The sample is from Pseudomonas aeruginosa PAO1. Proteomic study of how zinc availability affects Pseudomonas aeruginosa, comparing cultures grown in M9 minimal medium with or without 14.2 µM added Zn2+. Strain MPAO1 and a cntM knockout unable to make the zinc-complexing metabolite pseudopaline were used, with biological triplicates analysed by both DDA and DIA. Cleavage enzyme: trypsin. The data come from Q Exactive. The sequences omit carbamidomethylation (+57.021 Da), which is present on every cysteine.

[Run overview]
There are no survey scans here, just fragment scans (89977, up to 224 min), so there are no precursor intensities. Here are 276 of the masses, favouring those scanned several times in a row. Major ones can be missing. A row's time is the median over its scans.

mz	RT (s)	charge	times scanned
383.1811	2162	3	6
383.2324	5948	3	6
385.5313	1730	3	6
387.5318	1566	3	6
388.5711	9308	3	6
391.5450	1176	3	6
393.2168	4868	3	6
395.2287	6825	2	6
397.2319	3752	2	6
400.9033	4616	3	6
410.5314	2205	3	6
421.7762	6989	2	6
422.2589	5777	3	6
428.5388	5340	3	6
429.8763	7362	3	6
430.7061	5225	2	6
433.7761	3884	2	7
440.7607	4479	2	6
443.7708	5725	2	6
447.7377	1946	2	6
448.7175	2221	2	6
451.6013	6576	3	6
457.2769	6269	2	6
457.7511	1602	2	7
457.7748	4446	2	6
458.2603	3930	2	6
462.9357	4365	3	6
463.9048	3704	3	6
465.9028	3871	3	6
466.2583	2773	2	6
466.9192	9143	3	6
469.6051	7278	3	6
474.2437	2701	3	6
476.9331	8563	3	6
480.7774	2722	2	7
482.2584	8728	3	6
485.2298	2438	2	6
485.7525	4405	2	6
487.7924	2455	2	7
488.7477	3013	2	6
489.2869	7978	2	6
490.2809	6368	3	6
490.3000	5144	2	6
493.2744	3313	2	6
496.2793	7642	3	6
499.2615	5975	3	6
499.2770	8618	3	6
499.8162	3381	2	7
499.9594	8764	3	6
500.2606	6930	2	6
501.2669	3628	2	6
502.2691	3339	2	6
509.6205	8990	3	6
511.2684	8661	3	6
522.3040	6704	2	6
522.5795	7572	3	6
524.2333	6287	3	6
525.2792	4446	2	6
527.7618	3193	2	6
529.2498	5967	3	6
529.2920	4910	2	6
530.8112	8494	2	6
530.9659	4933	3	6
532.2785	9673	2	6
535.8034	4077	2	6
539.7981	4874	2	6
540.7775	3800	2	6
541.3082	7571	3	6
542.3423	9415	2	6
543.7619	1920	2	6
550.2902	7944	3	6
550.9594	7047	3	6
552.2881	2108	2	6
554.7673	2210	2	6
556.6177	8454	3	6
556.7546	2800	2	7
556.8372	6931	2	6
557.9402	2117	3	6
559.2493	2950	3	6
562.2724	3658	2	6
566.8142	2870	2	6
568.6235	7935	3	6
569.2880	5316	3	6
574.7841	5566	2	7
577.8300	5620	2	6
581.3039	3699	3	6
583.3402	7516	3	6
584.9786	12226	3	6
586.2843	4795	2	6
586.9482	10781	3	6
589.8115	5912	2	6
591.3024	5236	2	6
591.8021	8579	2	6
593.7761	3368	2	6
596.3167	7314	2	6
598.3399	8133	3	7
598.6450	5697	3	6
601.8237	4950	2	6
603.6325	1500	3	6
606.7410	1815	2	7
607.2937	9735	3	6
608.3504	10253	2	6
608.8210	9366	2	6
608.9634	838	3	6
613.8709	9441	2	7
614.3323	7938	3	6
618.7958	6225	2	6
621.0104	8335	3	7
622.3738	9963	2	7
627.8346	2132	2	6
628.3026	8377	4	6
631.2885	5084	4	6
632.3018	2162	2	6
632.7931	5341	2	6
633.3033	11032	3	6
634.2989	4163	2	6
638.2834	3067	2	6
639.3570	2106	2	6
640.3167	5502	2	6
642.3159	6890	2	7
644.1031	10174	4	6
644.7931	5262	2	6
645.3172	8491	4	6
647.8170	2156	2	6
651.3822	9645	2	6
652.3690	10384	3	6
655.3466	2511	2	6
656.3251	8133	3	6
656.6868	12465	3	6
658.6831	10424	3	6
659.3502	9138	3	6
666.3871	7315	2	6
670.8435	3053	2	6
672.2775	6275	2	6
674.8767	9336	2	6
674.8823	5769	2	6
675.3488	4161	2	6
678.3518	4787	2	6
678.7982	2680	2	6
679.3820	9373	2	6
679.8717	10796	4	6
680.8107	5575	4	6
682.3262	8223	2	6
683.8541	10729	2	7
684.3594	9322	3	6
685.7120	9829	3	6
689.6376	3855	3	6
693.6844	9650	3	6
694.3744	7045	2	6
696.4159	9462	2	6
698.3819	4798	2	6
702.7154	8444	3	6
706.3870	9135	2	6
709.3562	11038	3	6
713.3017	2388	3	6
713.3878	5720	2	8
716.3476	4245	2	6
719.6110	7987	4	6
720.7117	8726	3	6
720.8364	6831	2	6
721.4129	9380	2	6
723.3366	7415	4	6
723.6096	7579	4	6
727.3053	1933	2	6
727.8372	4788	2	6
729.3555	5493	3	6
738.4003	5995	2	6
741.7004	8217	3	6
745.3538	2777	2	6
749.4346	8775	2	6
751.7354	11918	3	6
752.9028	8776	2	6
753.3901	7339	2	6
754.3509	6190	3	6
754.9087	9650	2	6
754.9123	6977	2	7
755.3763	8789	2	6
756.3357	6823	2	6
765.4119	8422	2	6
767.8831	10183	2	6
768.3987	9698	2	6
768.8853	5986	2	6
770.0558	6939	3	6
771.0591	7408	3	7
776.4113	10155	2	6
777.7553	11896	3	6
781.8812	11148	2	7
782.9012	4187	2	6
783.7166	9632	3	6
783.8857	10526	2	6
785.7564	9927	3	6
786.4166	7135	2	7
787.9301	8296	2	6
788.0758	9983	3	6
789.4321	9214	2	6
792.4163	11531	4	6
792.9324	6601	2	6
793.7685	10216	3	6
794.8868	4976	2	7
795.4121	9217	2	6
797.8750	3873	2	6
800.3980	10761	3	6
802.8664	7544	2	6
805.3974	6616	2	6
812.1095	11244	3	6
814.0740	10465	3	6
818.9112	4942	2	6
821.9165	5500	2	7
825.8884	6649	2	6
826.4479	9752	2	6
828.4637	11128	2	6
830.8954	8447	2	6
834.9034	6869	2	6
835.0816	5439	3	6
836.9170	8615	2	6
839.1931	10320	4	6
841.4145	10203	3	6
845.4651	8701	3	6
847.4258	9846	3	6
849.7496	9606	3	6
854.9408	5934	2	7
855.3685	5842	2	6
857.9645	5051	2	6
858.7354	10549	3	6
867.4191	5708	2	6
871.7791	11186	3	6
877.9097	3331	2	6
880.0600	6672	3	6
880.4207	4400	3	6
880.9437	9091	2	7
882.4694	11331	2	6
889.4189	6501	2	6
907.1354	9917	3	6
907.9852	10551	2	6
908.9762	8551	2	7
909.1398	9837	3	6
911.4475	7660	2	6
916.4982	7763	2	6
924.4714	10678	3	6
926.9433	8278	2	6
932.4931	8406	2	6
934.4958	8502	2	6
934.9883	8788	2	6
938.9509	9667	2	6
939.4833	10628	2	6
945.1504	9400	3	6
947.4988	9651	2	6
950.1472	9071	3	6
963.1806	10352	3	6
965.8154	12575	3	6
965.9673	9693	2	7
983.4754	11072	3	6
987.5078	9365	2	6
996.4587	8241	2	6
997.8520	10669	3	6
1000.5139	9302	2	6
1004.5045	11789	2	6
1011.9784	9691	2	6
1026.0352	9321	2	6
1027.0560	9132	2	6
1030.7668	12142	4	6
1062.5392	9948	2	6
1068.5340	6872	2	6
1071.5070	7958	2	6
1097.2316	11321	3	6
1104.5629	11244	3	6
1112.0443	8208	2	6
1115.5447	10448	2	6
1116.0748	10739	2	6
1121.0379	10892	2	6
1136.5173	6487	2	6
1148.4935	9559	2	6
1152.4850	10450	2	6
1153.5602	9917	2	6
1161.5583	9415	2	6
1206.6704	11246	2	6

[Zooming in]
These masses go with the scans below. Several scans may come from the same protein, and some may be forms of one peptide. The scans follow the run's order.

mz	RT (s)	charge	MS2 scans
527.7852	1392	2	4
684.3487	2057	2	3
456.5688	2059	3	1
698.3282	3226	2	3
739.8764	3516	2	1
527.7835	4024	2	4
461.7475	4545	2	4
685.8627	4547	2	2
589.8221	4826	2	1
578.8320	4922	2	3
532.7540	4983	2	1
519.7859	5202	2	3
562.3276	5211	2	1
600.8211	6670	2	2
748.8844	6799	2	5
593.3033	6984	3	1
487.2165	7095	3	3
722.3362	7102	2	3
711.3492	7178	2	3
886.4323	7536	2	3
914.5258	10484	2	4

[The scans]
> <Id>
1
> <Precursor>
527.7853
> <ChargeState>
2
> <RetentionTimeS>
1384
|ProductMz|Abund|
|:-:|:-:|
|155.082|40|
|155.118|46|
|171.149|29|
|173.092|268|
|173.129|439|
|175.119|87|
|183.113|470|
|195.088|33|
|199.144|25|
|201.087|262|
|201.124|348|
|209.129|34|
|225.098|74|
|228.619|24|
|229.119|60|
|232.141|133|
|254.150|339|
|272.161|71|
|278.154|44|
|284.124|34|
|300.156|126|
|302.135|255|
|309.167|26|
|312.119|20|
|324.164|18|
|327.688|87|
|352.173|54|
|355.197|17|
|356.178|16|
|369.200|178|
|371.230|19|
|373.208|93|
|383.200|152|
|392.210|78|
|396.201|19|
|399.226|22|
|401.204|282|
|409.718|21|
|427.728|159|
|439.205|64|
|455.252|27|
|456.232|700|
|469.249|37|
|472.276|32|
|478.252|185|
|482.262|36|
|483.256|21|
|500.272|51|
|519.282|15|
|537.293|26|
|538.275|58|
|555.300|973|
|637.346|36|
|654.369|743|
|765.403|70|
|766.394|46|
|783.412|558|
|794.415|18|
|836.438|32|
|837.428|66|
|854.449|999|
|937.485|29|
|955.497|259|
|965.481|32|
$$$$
Annotation: 175.119 -> y(1), 232.141 -> y(2), 369.200 -> y(3), 456.232 -> y(4), 555.300 -> y(5), 278.154 -> y(5)++, 654.369 -> y(6), 327.688 -> y(6)++, 783.412 -> y(7), 392.210 -> y(7)++, 854.449 -> y(8), 427.728 -> y(8)++, 955.497 -> y(9), 478.252 -> y(9)++, 201.124 -> b(2), 272.161 -> b(3), 401.204 -> b(4), 500.272 -> b(5), 352.173 -> y(3)-NH3, 439.205 -> y(4)-NH3, 537.293 -> y(5)-H2O, 538.275 -> y(5)-NH3, 637.346 -> y(6)-NH3, 765.403 -> y(7)-H2O, 836.438 -> y(8)-H2O, 837.428 -> y(8)-NH3, 937.485 -> y(9)-H2O, 469.249 -> y(9)-H2O++, 183.113 -> b(2)-H2O, 254.150 -> b(3)-H2O, 482.262 -> b(5)-H2O, 173.129 -> a(2), 373.208 -> a(4), 472.276 -> a(5), 155.082 -> int TA-H2O, 171.149 -> int VV-CO, 173.092 -> int TA, 195.088 -> int HG, 199.144 -> int VV, 201.087 -> int AE, 225.098 -> int SH, 229.119 -> int EV, 284.124 -> int TAE-H2O, 300.156 -> int AEV, 302.135 -> int TAE, 324.164 -> int VSH, 399.226 -> int AEVV
Putative peptide: VTAEVVSHGR
Estimated confidence: secure

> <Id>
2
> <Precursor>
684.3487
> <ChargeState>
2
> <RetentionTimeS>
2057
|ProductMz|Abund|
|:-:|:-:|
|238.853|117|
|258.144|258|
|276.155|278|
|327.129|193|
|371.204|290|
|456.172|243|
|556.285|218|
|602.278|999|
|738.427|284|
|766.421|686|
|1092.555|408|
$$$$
Annotation: 276.155 -> y(2), 602.278 -> y(6), 371.204 -> b(3), 556.285 -> b(5), 766.421 -> b(7), 258.144 -> y(2)-H2O, 738.427 -> a(7), 327.129 -> int PGGD, 456.172 -> int PGGDE
Putative peptide: RVDGQPLPGGDEK
Estimated confidence: probable

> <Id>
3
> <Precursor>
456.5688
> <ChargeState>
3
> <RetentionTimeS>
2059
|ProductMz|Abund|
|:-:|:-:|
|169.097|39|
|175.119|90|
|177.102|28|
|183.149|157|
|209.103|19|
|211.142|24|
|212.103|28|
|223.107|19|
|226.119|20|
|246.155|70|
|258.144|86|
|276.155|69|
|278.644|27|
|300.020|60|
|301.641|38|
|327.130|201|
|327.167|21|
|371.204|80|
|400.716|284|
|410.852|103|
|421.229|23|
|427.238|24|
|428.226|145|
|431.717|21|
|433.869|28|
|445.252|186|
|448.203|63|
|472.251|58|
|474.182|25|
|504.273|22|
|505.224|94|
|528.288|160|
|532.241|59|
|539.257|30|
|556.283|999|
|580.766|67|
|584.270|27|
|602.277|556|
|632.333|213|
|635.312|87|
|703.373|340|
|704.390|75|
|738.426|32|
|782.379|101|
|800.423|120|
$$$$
Same neutral mass as scan 2, at another charge and at about the same time. Shared peaks include that scan's b(3), b(5), y(2) and y(6).
Annotation: 276.155 -> y(2), 448.203 -> y(4), 505.224 -> y(5), 602.277 -> y(6), 301.641 -> y(6)++, 371.204 -> b(3), 428.226 -> b(4), 556.283 -> b(5), 278.644 -> b(5)++, 258.144 -> y(2)-H2O, 584.270 -> y(6)-H2O, 177.102 -> b(3)-H2O++, 539.257 -> b(5)-NH3, 528.288 -> a(5), 183.149 -> int PL-CO, 211.142 -> int PL, 212.103 -> int PGG, 226.119 -> int QP, 327.130 -> int PGGD
Putative peptide: RVDGQPLPGGDEK
Estimated confidence: secure

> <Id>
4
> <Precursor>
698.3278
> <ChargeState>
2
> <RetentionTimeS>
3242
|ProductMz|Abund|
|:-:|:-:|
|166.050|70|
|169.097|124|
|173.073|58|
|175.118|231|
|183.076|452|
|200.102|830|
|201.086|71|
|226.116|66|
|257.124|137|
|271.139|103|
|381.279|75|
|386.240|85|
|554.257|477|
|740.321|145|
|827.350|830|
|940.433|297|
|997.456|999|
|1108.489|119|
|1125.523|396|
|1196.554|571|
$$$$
Annotation: 175.118 -> y(1), 554.257 -> y(4), 740.321 -> y(6), 827.350 -> y(7), 940.433 -> y(8), 997.456 -> y(9), 1125.523 -> y(10), 1196.554 -> y(11), 200.102 -> b(2), 271.139 -> b(3), 1108.489 -> y(10)-NH3, 183.076 -> b(2)-NH3, 257.124 -> int AQG
Putative peptide: AQAQGISADSYER
Estimated confidence: secure

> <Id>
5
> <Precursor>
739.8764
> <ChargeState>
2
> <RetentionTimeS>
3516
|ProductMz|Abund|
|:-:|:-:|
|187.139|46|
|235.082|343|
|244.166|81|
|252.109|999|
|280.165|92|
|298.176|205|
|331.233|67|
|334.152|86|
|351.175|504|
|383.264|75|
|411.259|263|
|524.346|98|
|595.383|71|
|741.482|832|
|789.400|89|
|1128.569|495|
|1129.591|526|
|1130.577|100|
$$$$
Annotation: 789.400 -> y(7), 1128.569 -> y(10), 252.109 -> b(2), 351.175 -> b(3), 235.082 -> b(2)-NH3, 334.152 -> b(3)-NH3, 280.165 -> int PTV-H2O, 298.176 -> int PTV
Putative peptide: NHVPLEPTVESEK
Estimated confidence: probable

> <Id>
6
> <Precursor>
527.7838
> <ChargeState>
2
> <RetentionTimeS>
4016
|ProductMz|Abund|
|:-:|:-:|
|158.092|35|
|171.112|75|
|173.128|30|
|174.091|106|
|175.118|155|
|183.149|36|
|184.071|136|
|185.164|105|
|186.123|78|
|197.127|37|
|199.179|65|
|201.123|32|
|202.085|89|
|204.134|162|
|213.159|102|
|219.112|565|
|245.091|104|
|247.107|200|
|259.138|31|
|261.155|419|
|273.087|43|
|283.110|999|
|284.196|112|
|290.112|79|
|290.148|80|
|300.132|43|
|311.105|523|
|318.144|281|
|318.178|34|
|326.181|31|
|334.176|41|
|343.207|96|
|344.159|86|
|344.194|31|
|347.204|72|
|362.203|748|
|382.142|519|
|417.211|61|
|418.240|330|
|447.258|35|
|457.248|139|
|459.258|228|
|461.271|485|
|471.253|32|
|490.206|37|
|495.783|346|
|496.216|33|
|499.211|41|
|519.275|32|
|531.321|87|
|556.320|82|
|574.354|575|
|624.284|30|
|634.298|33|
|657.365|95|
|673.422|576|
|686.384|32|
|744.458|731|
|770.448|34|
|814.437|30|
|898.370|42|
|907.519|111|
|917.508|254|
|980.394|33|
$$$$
Annotation: 204.134 -> y(2), 261.155 -> y(3), 362.203 -> y(4), 461.271 -> y(5), 574.354 -> y(6), 673.422 -> y(7), 744.458 -> y(8), 907.519 -> y(9), 311.105 -> b(2), 382.142 -> b(3), 186.123 -> y(2)-H2O, 344.194 -> y(4)-H2O, 247.107 -> b(2)-CH4SO, 318.144 -> b(3)-CH4SO, 417.211 -> b(4)-CH4SO, 283.110 -> a(2), 495.783 -> prec-CH4SO++, 171.112 -> int AV, 173.128 -> int VT-CO, 185.164 -> int VI-CO, 201.123 -> int VT, 213.159 -> int VI, 284.196 -> int AVI, 334.176 -> int YAV, 447.258 -> int YAVI
Putative peptide: M[+15.9949]YAVIVTGGK
Estimated confidence: secure

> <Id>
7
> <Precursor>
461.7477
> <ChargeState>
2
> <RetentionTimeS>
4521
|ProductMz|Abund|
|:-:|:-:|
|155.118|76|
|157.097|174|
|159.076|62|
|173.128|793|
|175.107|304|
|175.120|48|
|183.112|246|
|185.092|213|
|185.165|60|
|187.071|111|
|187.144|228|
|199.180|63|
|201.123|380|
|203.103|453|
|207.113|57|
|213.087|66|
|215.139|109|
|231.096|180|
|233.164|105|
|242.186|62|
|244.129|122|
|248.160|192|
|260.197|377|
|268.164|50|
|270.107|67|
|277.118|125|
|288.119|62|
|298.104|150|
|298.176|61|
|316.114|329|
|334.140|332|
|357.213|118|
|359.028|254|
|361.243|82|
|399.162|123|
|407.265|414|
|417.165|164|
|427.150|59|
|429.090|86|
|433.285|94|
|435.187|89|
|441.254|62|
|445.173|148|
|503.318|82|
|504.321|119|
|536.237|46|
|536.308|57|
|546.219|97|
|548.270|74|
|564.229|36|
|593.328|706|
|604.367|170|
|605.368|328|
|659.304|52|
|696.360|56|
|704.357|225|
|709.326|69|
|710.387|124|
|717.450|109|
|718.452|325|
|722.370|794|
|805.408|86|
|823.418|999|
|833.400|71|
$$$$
Annotation: 260.197 -> y(2), 407.265 -> y(3), 536.308 -> y(4), 593.328 -> y(5), 722.370 -> y(6), 823.418 -> y(7), 201.123 -> b(2), 242.186 -> y(2)-H2O, 704.357 -> y(6)-H2O, 805.408 -> y(7)-H2O, 183.112 -> b(2)-H2O, 173.128 -> a(2), 159.076 -> int EG-CO, 187.071 -> int EG, 203.103 -> int TE-CO, 213.087 -> int TE-H2O, 231.096 -> int TE, 270.107 -> int TEG-H2O, 277.118 -> int EF, 288.119 -> int TEG, 298.104 -> int EGE-H2O, 316.114 -> int EGE, 334.140 -> int GEF
Putative peptide: VTEGEFLK
Estimated confidence: secure

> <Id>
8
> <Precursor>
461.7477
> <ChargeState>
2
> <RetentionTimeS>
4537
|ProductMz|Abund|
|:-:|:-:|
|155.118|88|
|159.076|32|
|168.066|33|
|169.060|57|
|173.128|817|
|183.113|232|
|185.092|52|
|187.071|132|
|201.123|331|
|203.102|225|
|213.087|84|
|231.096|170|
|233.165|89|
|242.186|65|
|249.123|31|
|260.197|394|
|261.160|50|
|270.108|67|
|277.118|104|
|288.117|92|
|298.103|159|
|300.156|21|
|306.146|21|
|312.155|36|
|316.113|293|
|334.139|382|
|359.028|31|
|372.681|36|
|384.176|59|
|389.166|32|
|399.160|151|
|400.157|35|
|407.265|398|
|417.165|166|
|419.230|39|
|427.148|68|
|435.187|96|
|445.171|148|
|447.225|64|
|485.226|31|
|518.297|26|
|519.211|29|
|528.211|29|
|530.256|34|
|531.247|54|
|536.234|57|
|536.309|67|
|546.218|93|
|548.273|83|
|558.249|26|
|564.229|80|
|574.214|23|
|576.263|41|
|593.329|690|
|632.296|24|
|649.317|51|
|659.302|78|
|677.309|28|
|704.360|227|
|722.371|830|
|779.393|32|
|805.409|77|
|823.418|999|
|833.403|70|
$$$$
Same precursor as scan 7 and at about the same time. Shared peaks include that scan's b(2), y(2), y(3), y(4), y(5), y(6) and y(7).
Annotation: 260.197 -> y(2), 407.265 -> y(3), 536.309 -> y(4), 593.329 -> y(5), 722.371 -> y(6), 823.418 -> y(7), 201.123 -> b(2), 242.186 -> y(2)-H2O, 518.297 -> y(4)-H2O, 704.360 -> y(6)-H2O, 805.409 -> y(7)-H2O, 183.113 -> b(2)-H2O, 312.155 -> b(3)-H2O, 173.128 -> a(2), 159.076 -> int EG-CO, 169.060 -> int EG-H2O, 187.071 -> int EG, 203.102 -> int TE-CO, 213.087 -> int TE-H2O, 231.096 -> int TE, 233.165 -> int FL-CO, 249.123 -> int EF-CO, 261.160 -> int FL, 270.108 -> int TEG-H2O, 277.118 -> int EF, 288.117 -> int TEG, 298.103 -> int EGE-H2O, 316.113 -> int EGE, 334.139 -> int GEF, 447.225 -> int GEFL
Putative peptide: VTEGEFLK
Estimated confidence: secure

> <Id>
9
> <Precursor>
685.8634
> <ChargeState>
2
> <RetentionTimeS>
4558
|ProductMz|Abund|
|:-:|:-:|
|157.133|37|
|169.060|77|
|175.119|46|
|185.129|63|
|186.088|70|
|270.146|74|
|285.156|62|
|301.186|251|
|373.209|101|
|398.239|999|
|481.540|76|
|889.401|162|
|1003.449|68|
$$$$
Annotation: 301.186 -> y(3), 398.239 -> y(4), 186.088 -> b(2), 169.060 -> b(2)-NH3
Putative peptide: GQTETEITLPPGK
Estimated confidence: probable

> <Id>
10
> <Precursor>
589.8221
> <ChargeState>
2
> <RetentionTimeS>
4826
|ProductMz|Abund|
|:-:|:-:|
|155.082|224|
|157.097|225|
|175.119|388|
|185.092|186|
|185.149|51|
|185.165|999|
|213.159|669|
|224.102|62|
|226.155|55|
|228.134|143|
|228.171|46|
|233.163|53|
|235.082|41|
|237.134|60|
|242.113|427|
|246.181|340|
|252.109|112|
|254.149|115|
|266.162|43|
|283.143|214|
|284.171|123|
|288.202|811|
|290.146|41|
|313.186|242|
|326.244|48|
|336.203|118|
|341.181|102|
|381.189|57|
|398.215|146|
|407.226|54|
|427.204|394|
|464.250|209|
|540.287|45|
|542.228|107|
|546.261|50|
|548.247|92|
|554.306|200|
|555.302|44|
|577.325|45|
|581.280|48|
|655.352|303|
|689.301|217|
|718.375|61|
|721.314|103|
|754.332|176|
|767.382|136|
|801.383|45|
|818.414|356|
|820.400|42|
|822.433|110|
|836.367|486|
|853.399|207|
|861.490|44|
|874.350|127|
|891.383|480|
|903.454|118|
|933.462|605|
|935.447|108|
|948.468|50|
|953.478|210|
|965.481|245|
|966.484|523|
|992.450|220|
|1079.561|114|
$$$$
Annotation: 284.171 -> y(2), 398.215 -> y(3), 554.306 -> y(5), 655.352 -> y(6), 818.414 -> y(7), 965.481 -> y(8), 213.159 -> b(2), 266.162 -> y(2)-H2O, 381.189 -> y(3)-NH3, 801.383 -> y(7)-NH3, 185.165 -> a(2), 966.484 -> y(8) 13C
Putative peptide: VLFYTGVNHK selected as M+1
Estimated confidence: probable

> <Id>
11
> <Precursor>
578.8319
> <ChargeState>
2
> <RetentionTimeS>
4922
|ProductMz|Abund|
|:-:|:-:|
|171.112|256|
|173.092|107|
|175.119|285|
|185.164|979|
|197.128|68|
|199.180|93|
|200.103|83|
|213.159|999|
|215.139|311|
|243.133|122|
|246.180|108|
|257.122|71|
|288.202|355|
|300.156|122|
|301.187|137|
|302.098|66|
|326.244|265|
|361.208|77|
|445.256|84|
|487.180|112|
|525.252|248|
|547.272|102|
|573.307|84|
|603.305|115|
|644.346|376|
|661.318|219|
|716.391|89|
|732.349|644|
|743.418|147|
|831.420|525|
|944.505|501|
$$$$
Annotation: 246.180 -> y(2), 361.208 -> y(3), 547.272 -> y(5), 661.318 -> y(6), 732.349 -> y(7), 831.420 -> y(8), 944.505 -> y(9), 213.159 -> b(2), 326.244 -> b(3), 185.164 -> a(2), 171.112 -> int VA, 302.098 -> int GED
Putative peptide: VLLVANGEDVK
Estimated confidence: secure

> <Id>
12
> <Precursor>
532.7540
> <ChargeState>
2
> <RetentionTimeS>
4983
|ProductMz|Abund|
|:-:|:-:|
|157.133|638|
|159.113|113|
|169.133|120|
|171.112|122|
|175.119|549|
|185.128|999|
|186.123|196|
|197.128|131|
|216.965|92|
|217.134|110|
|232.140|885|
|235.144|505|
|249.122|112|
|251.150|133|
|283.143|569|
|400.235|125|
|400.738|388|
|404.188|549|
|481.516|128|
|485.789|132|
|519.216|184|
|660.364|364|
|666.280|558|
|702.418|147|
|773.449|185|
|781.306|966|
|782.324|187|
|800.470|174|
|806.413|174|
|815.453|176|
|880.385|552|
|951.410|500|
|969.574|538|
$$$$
Annotation: 175.119 -> y(1), 232.140 -> y(2), 404.188 -> y(4), 519.216 -> y(5), 666.280 -> y(6), 781.306 -> y(7), 880.385 -> y(8), 951.410 -> y(9), 185.128 -> b(2), 157.133 -> a(2), 171.112 -> int AV
Putative peptide: IAVDFDGDGR
Estimated confidence: secure

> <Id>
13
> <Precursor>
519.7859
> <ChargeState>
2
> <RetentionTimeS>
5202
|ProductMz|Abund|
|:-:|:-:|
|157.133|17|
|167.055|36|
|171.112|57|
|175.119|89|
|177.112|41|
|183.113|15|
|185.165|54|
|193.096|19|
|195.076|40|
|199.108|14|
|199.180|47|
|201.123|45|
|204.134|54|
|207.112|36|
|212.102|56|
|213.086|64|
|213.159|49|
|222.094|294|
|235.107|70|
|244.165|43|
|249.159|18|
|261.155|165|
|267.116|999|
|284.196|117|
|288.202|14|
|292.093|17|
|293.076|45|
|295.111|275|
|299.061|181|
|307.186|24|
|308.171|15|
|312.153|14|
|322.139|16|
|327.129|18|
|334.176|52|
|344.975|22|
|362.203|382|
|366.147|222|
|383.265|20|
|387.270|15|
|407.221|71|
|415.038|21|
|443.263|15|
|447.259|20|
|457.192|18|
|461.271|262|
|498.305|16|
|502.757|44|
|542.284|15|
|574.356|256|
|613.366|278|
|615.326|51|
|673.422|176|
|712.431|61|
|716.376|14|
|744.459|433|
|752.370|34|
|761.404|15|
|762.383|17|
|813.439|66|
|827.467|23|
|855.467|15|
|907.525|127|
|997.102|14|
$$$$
Against scan 6, the neutral mass is about 16.00 Da lighter. The peaks in common include scan 6's y(2), y(3), y(4), y(5), y(6), y(7), y(8) and y(9). Moved by the same mass: that scan's b(2) to 295.111, b(3) to 366.147.
Annotation: 204.134 -> y(2), 261.155 -> y(3), 362.203 -> y(4), 461.271 -> y(5), 574.356 -> y(6), 673.422 -> y(7), 744.459 -> y(8), 907.525 -> y(9), 295.111 -> b(2), 366.147 -> b(3), 443.263 -> y(5)-H2O, 267.116 -> a(2), 171.112 -> int AV, 183.113 -> int VT-H2O, 185.165 -> int VI-CO, 201.123 -> int VT, 207.112 -> int YA-CO, 213.159 -> int VI, 235.107 -> int YA, 284.196 -> int AVI, 334.176 -> int YAV, 383.265 -> int AVIV, 447.259 -> int YAVI
Putative peptide: MYAVIVTGGK
Estimated confidence: secure

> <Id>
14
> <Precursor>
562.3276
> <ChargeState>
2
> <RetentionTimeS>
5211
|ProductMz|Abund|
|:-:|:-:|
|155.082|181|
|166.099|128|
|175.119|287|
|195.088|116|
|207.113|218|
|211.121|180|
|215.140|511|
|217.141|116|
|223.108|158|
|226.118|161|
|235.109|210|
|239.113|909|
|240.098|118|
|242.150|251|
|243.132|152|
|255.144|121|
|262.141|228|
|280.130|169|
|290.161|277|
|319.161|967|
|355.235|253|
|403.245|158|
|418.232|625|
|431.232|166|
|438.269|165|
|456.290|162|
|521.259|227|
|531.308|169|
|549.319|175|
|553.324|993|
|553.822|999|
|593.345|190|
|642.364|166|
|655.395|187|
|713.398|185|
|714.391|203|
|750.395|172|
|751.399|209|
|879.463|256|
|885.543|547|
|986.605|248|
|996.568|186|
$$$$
Annotation: 262.141 -> y(2), 319.161 -> y(3), 418.232 -> y(4), 531.308 -> y(5), 885.543 -> y(8), 986.605 -> y(9), 239.113 -> b(2), 593.345 -> b(5), 403.245 -> b(7)++, 211.121 -> a(2), 553.324 -> prec-H2O++, 553.822 -> prec-NH3++, 215.140 -> int TL, 242.150 -> int LQ, 355.235 -> int LQL
Putative peptide: HTLQLLVGDK
Estimated confidence: secure

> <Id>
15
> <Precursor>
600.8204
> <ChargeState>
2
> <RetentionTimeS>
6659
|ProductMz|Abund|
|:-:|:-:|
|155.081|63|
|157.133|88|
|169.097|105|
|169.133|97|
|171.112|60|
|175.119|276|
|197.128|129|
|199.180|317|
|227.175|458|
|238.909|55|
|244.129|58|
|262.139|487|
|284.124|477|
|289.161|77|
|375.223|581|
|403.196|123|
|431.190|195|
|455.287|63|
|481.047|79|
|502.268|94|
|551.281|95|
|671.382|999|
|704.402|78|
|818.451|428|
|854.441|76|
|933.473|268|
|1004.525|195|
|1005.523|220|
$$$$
Annotation: 175.119 -> y(1), 671.382 -> y(7), 818.451 -> y(8), 933.473 -> y(9), 1004.525 -> y(10), 551.281 -> y(11)++, 197.128 -> b(2), 169.133 -> a(2), 284.124 -> int PAD, 403.196 -> int FPAS, 431.190 -> int PADF, 1005.523 -> y(10) 13C
Putative peptide: VPADFPASLAGR
Estimated confidence: secure

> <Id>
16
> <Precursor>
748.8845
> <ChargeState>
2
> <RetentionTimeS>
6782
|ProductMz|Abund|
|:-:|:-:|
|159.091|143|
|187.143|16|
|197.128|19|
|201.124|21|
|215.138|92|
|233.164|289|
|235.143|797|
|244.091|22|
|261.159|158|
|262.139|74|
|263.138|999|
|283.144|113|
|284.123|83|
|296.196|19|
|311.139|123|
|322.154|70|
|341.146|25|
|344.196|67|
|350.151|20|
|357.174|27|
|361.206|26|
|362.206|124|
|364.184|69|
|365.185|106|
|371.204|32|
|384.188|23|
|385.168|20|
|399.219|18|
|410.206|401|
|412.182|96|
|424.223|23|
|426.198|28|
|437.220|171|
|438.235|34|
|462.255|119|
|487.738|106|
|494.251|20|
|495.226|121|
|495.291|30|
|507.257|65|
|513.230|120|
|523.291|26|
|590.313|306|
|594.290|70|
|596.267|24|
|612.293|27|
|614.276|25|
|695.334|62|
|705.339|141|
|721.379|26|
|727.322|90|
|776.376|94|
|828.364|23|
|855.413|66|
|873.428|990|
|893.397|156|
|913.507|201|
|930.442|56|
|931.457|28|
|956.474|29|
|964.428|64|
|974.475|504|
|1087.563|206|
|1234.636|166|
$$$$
Annotation: 262.139 -> y(2), 361.206 -> y(3), 462.255 -> y(4), 590.313 -> y(6), 705.339 -> y(7), 776.376 -> y(8), 873.428 -> y(9), 437.220 -> y(9)++, 974.475 -> y(10), 487.738 -> y(10)++, 1087.563 -> y(11), 1234.636 -> y(12), 263.138 -> b(2), 410.206 -> b(3), 523.291 -> b(4), 855.413 -> y(9)-H2O, 956.474 -> y(10)-H2O, 235.143 -> a(2), 187.143 -> int IT-CO, 197.128 -> int IT-H2O, 201.124 -> int TV, 215.138 -> int IT, 233.164 -> int FI-CO, 244.091 -> int ADG, 261.159 -> int FI, 283.144 -> int YF-CO, 284.123 -> int PAD, 311.139 -> int YF, 341.146 -> int PADG, 344.196 -> int FIT-H2O, 362.206 -> int FIT, 385.168 -> int TPAD, 412.182 -> int PADGA, 424.223 -> int YFI, 513.230 -> int PADGAT
Putative peptide: VYFITPADGATVDK
Estimated confidence: secure

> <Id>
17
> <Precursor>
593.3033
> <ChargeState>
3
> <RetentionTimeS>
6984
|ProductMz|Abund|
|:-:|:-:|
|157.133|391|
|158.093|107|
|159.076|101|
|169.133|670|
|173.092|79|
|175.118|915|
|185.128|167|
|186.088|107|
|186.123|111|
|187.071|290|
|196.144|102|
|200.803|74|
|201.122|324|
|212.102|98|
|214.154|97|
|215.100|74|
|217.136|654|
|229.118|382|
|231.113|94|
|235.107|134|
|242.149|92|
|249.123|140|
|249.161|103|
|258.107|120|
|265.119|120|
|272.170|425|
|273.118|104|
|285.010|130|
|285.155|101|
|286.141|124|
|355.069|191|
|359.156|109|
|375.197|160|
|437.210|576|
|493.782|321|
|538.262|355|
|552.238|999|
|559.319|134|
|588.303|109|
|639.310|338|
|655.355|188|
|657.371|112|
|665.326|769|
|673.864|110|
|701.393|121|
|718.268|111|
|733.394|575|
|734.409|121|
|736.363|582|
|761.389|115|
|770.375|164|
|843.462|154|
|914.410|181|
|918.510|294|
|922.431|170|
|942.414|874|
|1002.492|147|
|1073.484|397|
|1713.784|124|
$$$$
Annotation: 175.118 -> y(1), 437.210 -> y(3), 552.238 -> y(4), 665.326 -> y(5), 736.363 -> y(6), 922.431 -> y(8), 229.118 -> b(2), 158.093 -> y(1)-NH3, 273.118 -> y(2)-NH3, 201.122 -> a(2), 258.107 -> int GEA, 286.141 -> int DVA, 359.156 -> int ATGE
Putative peptide: VEKLDVATGEAIDFDR
Estimated confidence: probable

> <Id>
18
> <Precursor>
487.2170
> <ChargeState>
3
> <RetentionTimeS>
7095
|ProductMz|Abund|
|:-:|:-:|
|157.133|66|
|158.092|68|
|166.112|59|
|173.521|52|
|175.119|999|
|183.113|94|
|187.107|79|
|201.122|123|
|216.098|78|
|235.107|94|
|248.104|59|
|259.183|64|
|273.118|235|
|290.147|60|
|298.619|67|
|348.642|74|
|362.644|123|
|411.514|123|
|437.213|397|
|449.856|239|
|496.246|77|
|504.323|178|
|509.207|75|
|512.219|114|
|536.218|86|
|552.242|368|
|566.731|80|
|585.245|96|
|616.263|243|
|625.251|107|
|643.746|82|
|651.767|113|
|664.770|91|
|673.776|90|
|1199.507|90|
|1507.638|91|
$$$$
Relative to scan 17, this peptide measures about 318.26 Da lighter. The peaks in common include that scan's y(1), y(3) and y(4).
Annotation: 175.119 -> y(1), 290.147 -> y(2), 437.213 -> y(3), 552.242 -> y(4), 566.731 -> y(10)++, 616.263 -> y(11)++, 673.776 -> y(12)++, 158.092 -> y(1)-NH3, 273.118 -> y(2)-NH3, 664.770 -> y(12)-H2O++, 201.122 -> a(2)
Putative peptide: LDVATGEAIDFDR with a calcium ion in place of two protons (+37.947 Da) (unlocalised)
Estimated confidence: probable

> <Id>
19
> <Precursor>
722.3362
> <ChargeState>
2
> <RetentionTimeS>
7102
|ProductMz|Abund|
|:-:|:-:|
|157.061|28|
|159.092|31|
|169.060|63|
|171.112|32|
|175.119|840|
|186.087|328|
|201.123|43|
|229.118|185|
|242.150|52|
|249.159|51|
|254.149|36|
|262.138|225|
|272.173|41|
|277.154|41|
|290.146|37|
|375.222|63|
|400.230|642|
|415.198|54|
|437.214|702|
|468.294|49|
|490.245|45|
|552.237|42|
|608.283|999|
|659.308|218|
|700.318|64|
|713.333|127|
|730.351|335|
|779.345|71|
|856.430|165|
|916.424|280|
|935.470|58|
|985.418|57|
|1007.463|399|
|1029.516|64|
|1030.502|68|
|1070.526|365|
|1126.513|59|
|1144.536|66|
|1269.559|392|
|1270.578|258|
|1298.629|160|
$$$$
Relative to scan 18, the neutral mass is about 15.97 Da lighter. Shared peaks include scan 18's y(1), y(2), y(3) and y(4). Shifted by that mass, divided by the ion's charge: that scan's y(11)++ to 608.283.
Annotation: 175.119 -> y(1), 290.146 -> y(2), 437.214 -> y(3), 552.237 -> y(4), 608.283 -> y(11)++, 229.118 -> b(2), 779.345 -> b(8), 1007.463 -> b(10), 1269.559 -> b(12), 201.123 -> a(2), 713.333 -> prec-H2O++, 171.112 -> int VA
Putative peptide: LDVATGEAIDFDR with a sodium ion in place of a proton (+21.982 Da) (unlocalised)
Estimated confidence: favoured

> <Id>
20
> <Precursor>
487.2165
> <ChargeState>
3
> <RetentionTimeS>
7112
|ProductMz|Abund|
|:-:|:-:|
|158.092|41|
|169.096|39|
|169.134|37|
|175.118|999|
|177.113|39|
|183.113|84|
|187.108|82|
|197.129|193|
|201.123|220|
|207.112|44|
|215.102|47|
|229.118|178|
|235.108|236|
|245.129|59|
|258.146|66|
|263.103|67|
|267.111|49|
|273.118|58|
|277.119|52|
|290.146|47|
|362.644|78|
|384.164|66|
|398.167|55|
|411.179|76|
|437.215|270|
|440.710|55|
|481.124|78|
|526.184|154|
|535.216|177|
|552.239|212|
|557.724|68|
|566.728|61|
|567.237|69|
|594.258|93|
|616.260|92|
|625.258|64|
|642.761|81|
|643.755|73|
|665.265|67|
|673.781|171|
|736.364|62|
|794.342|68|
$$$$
Same precursor as scan 18 and at about the same time. Shared peaks include scan 18's y(1), y(2), y(3), y(4), y(10)++, y(11)++ and y(12)++.
Annotation: 175.118 -> y(1), 290.146 -> y(2), 437.215 -> y(3), 552.239 -> y(4), 736.364 -> y(6), 566.728 -> y(10)++, 616.260 -> y(11)++, 411.179 -> y(11)+++, 673.781 -> y(12)++, 229.118 -> b(2), 158.092 -> y(1)-NH3, 273.118 -> y(2)-NH3, 535.216 -> y(4)-NH3, 557.724 -> y(10)-H2O++, 665.265 -> y(12)-NH3++, 201.123 -> a(2), 187.108 -> int DV-CO, 215.102 -> int DV, 235.108 -> int DF-CO, 263.103 -> int DF
Putative peptide: LDVATGEAIDFDR with a calcium ion in place of two protons (+37.947 Da) (unlocalised)
Estimated confidence: probable

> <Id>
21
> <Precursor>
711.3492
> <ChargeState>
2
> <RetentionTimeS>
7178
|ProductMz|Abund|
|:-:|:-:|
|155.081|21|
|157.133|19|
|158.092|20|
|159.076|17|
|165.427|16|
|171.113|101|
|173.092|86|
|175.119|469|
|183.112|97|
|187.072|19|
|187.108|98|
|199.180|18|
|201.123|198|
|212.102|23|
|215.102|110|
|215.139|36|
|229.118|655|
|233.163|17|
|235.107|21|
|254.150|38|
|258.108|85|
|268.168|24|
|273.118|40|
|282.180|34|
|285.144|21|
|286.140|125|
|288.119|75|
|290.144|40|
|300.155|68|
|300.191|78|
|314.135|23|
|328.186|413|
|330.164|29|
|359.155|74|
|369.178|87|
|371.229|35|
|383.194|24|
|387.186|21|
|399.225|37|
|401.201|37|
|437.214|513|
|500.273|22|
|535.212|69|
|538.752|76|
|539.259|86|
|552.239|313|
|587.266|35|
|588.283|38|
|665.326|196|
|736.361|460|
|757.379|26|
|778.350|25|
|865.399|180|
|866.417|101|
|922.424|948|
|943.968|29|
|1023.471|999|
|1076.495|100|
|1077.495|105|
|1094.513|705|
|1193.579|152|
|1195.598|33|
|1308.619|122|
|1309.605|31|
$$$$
Relative to scan 20, the neutral mass is about 37.94 Da lighter. Shared peaks include that scan's b(2), y(1), y(2), y(3), y(4) and y(6).
Annotation: 175.119 -> y(1), 290.144 -> y(2), 437.214 -> y(3), 552.239 -> y(4), 665.326 -> y(5), 736.361 -> y(6), 865.399 -> y(7), 922.424 -> y(8), 1023.471 -> y(9), 1094.513 -> y(10), 1193.579 -> y(11), 1308.619 -> y(12), 229.118 -> b(2), 328.186 -> b(3), 399.225 -> b(4), 500.273 -> b(5), 757.379 -> b(8), 158.092 -> y(1)-NH3, 273.118 -> y(2)-NH3, 535.212 -> y(4)-NH3, 1076.495 -> y(10)-H2O, 1077.495 -> y(10)-NH3, 538.752 -> y(10)-H2O++, 588.283 -> y(11)-H2O++, 201.123 -> a(2), 300.191 -> a(3), 371.229 -> a(4), 155.081 -> int AT-H2O, 159.076 -> int TG, 171.113 -> int VA, 173.092 -> int AT, 187.072 -> int GE, 187.108 -> int DV-CO, 215.102 -> int DV, 258.108 -> int GEA, 286.140 -> int DVA, 288.119 -> int TGE, 300.155 -> int AID, 359.155 -> int ATGE, 387.186 -> int DVAT, 539.259 -> y(10)-H2O++ 13C
Putative peptide: LDVATGEAIDFDR
Estimated confidence: secure

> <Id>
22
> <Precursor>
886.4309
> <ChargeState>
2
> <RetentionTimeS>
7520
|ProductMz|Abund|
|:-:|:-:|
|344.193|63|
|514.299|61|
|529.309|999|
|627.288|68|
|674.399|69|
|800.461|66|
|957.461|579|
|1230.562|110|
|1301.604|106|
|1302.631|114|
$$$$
Annotation: 529.309 -> y(5), 957.461 -> y(9), 1230.562 -> y(11), 1301.604 -> y(12)
Putative peptide: GGSGLVASWPTDDPGISR
Estimated confidence: uncertain

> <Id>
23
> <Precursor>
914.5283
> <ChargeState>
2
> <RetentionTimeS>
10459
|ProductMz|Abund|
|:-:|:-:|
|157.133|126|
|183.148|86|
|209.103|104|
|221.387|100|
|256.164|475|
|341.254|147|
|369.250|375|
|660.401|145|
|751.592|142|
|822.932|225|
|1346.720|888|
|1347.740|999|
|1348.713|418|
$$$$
Annotation: 1346.720 -> y(13), 256.164 -> b(3), 369.250 -> b(4), 341.254 -> a(4)
Putative peptide: AAILLPAGAQGPAFLVYR
Estimated confidence: uncertain

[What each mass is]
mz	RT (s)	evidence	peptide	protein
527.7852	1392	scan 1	VTAEVVSHGR	rplU
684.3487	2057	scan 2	RVDGQPLPGGDEK	Probable transglycolase (Q9I4G6)
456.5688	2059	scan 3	RVDGQPLPGGDEK	Probable transglycolase (Q9I4G6)
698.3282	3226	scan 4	AQAQGISADSYER	Probable transglycolase (Q9I4G6)
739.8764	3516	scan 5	NHVPLEPTVESEK	DUF4399 domain-containing protein (Q9I6H6)
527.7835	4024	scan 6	M[+15.9949]YAVIVTGGK	rplU
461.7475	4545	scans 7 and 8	VTEGEFLK	rplU
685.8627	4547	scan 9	GQTETEITLPPGK	DUF4399 domain-containing protein (Q9I6H6)
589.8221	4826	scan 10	VLFYTGVNHK selected as M+1	fusA
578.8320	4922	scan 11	VLLVANGEDVK	rplU
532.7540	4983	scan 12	IAVDFDGDGR	Probable transglycolase (Q9I4G6)
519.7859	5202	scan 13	MYAVIVTGGK	rplU
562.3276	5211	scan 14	HTLQLLVGDK	DUF4399 domain-containing protein (Q9I6H6)
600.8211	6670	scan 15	VPADFPASLAGR	Probable transglycolase (Q9I4G6)
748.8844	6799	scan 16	VYFITPADGATVDK	DUF4399 domain-containing protein (Q9I6H6)
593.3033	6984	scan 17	VEKLDVATGEAIDFDR	rplU
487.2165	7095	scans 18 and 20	LDVATGEAIDFDR + a calcium ion in place of two protons (+37.947 Da) (site open)	rplU
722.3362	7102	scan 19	LDVATGEAIDFDR with a sodium ion in place of a proton (+21.982 Da) (unlocalised) (uncertain)	rplU, if the peptide is right
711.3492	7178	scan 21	LDVATGEAIDFDR	rplU
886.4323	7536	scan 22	GGSGLVASWPTDDPGISR (uncertain)	Probable transglycolase (Q9I4G6), if the peptide is right
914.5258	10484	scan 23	AAILLPAGAQGPAFLVYR (uncertain)	Probable transglycolase (Q9I4G6), if the peptide is right

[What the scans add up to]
- Scans 1, 6, 7, 8, 11, 13, 17, 18, 20 and 21: 6 peptides of Large ribosomal subunit protein bL21 (rplU, Q9HVL6). These scans cover residues 1-10, 14-48 and 59-68 of its 103 residues. Scan 19 may belong here too.
- Scans 2, 3, 4, 12 and 15: 4 peptides of Probable transglycolase (PA1171, Q9I4G6). These scans cover residues 36-48, 192-201, 236-247 and 263-275 of its 398 residues. Scans 22 and 23 may belong here too.
- Scans 5, 9, 14 and 16: 4 peptides of DUF4399 domain-containing protein (PA0315, Q9I6H6). These scans cover residues 37-50 and 104-139 of its 145 residues.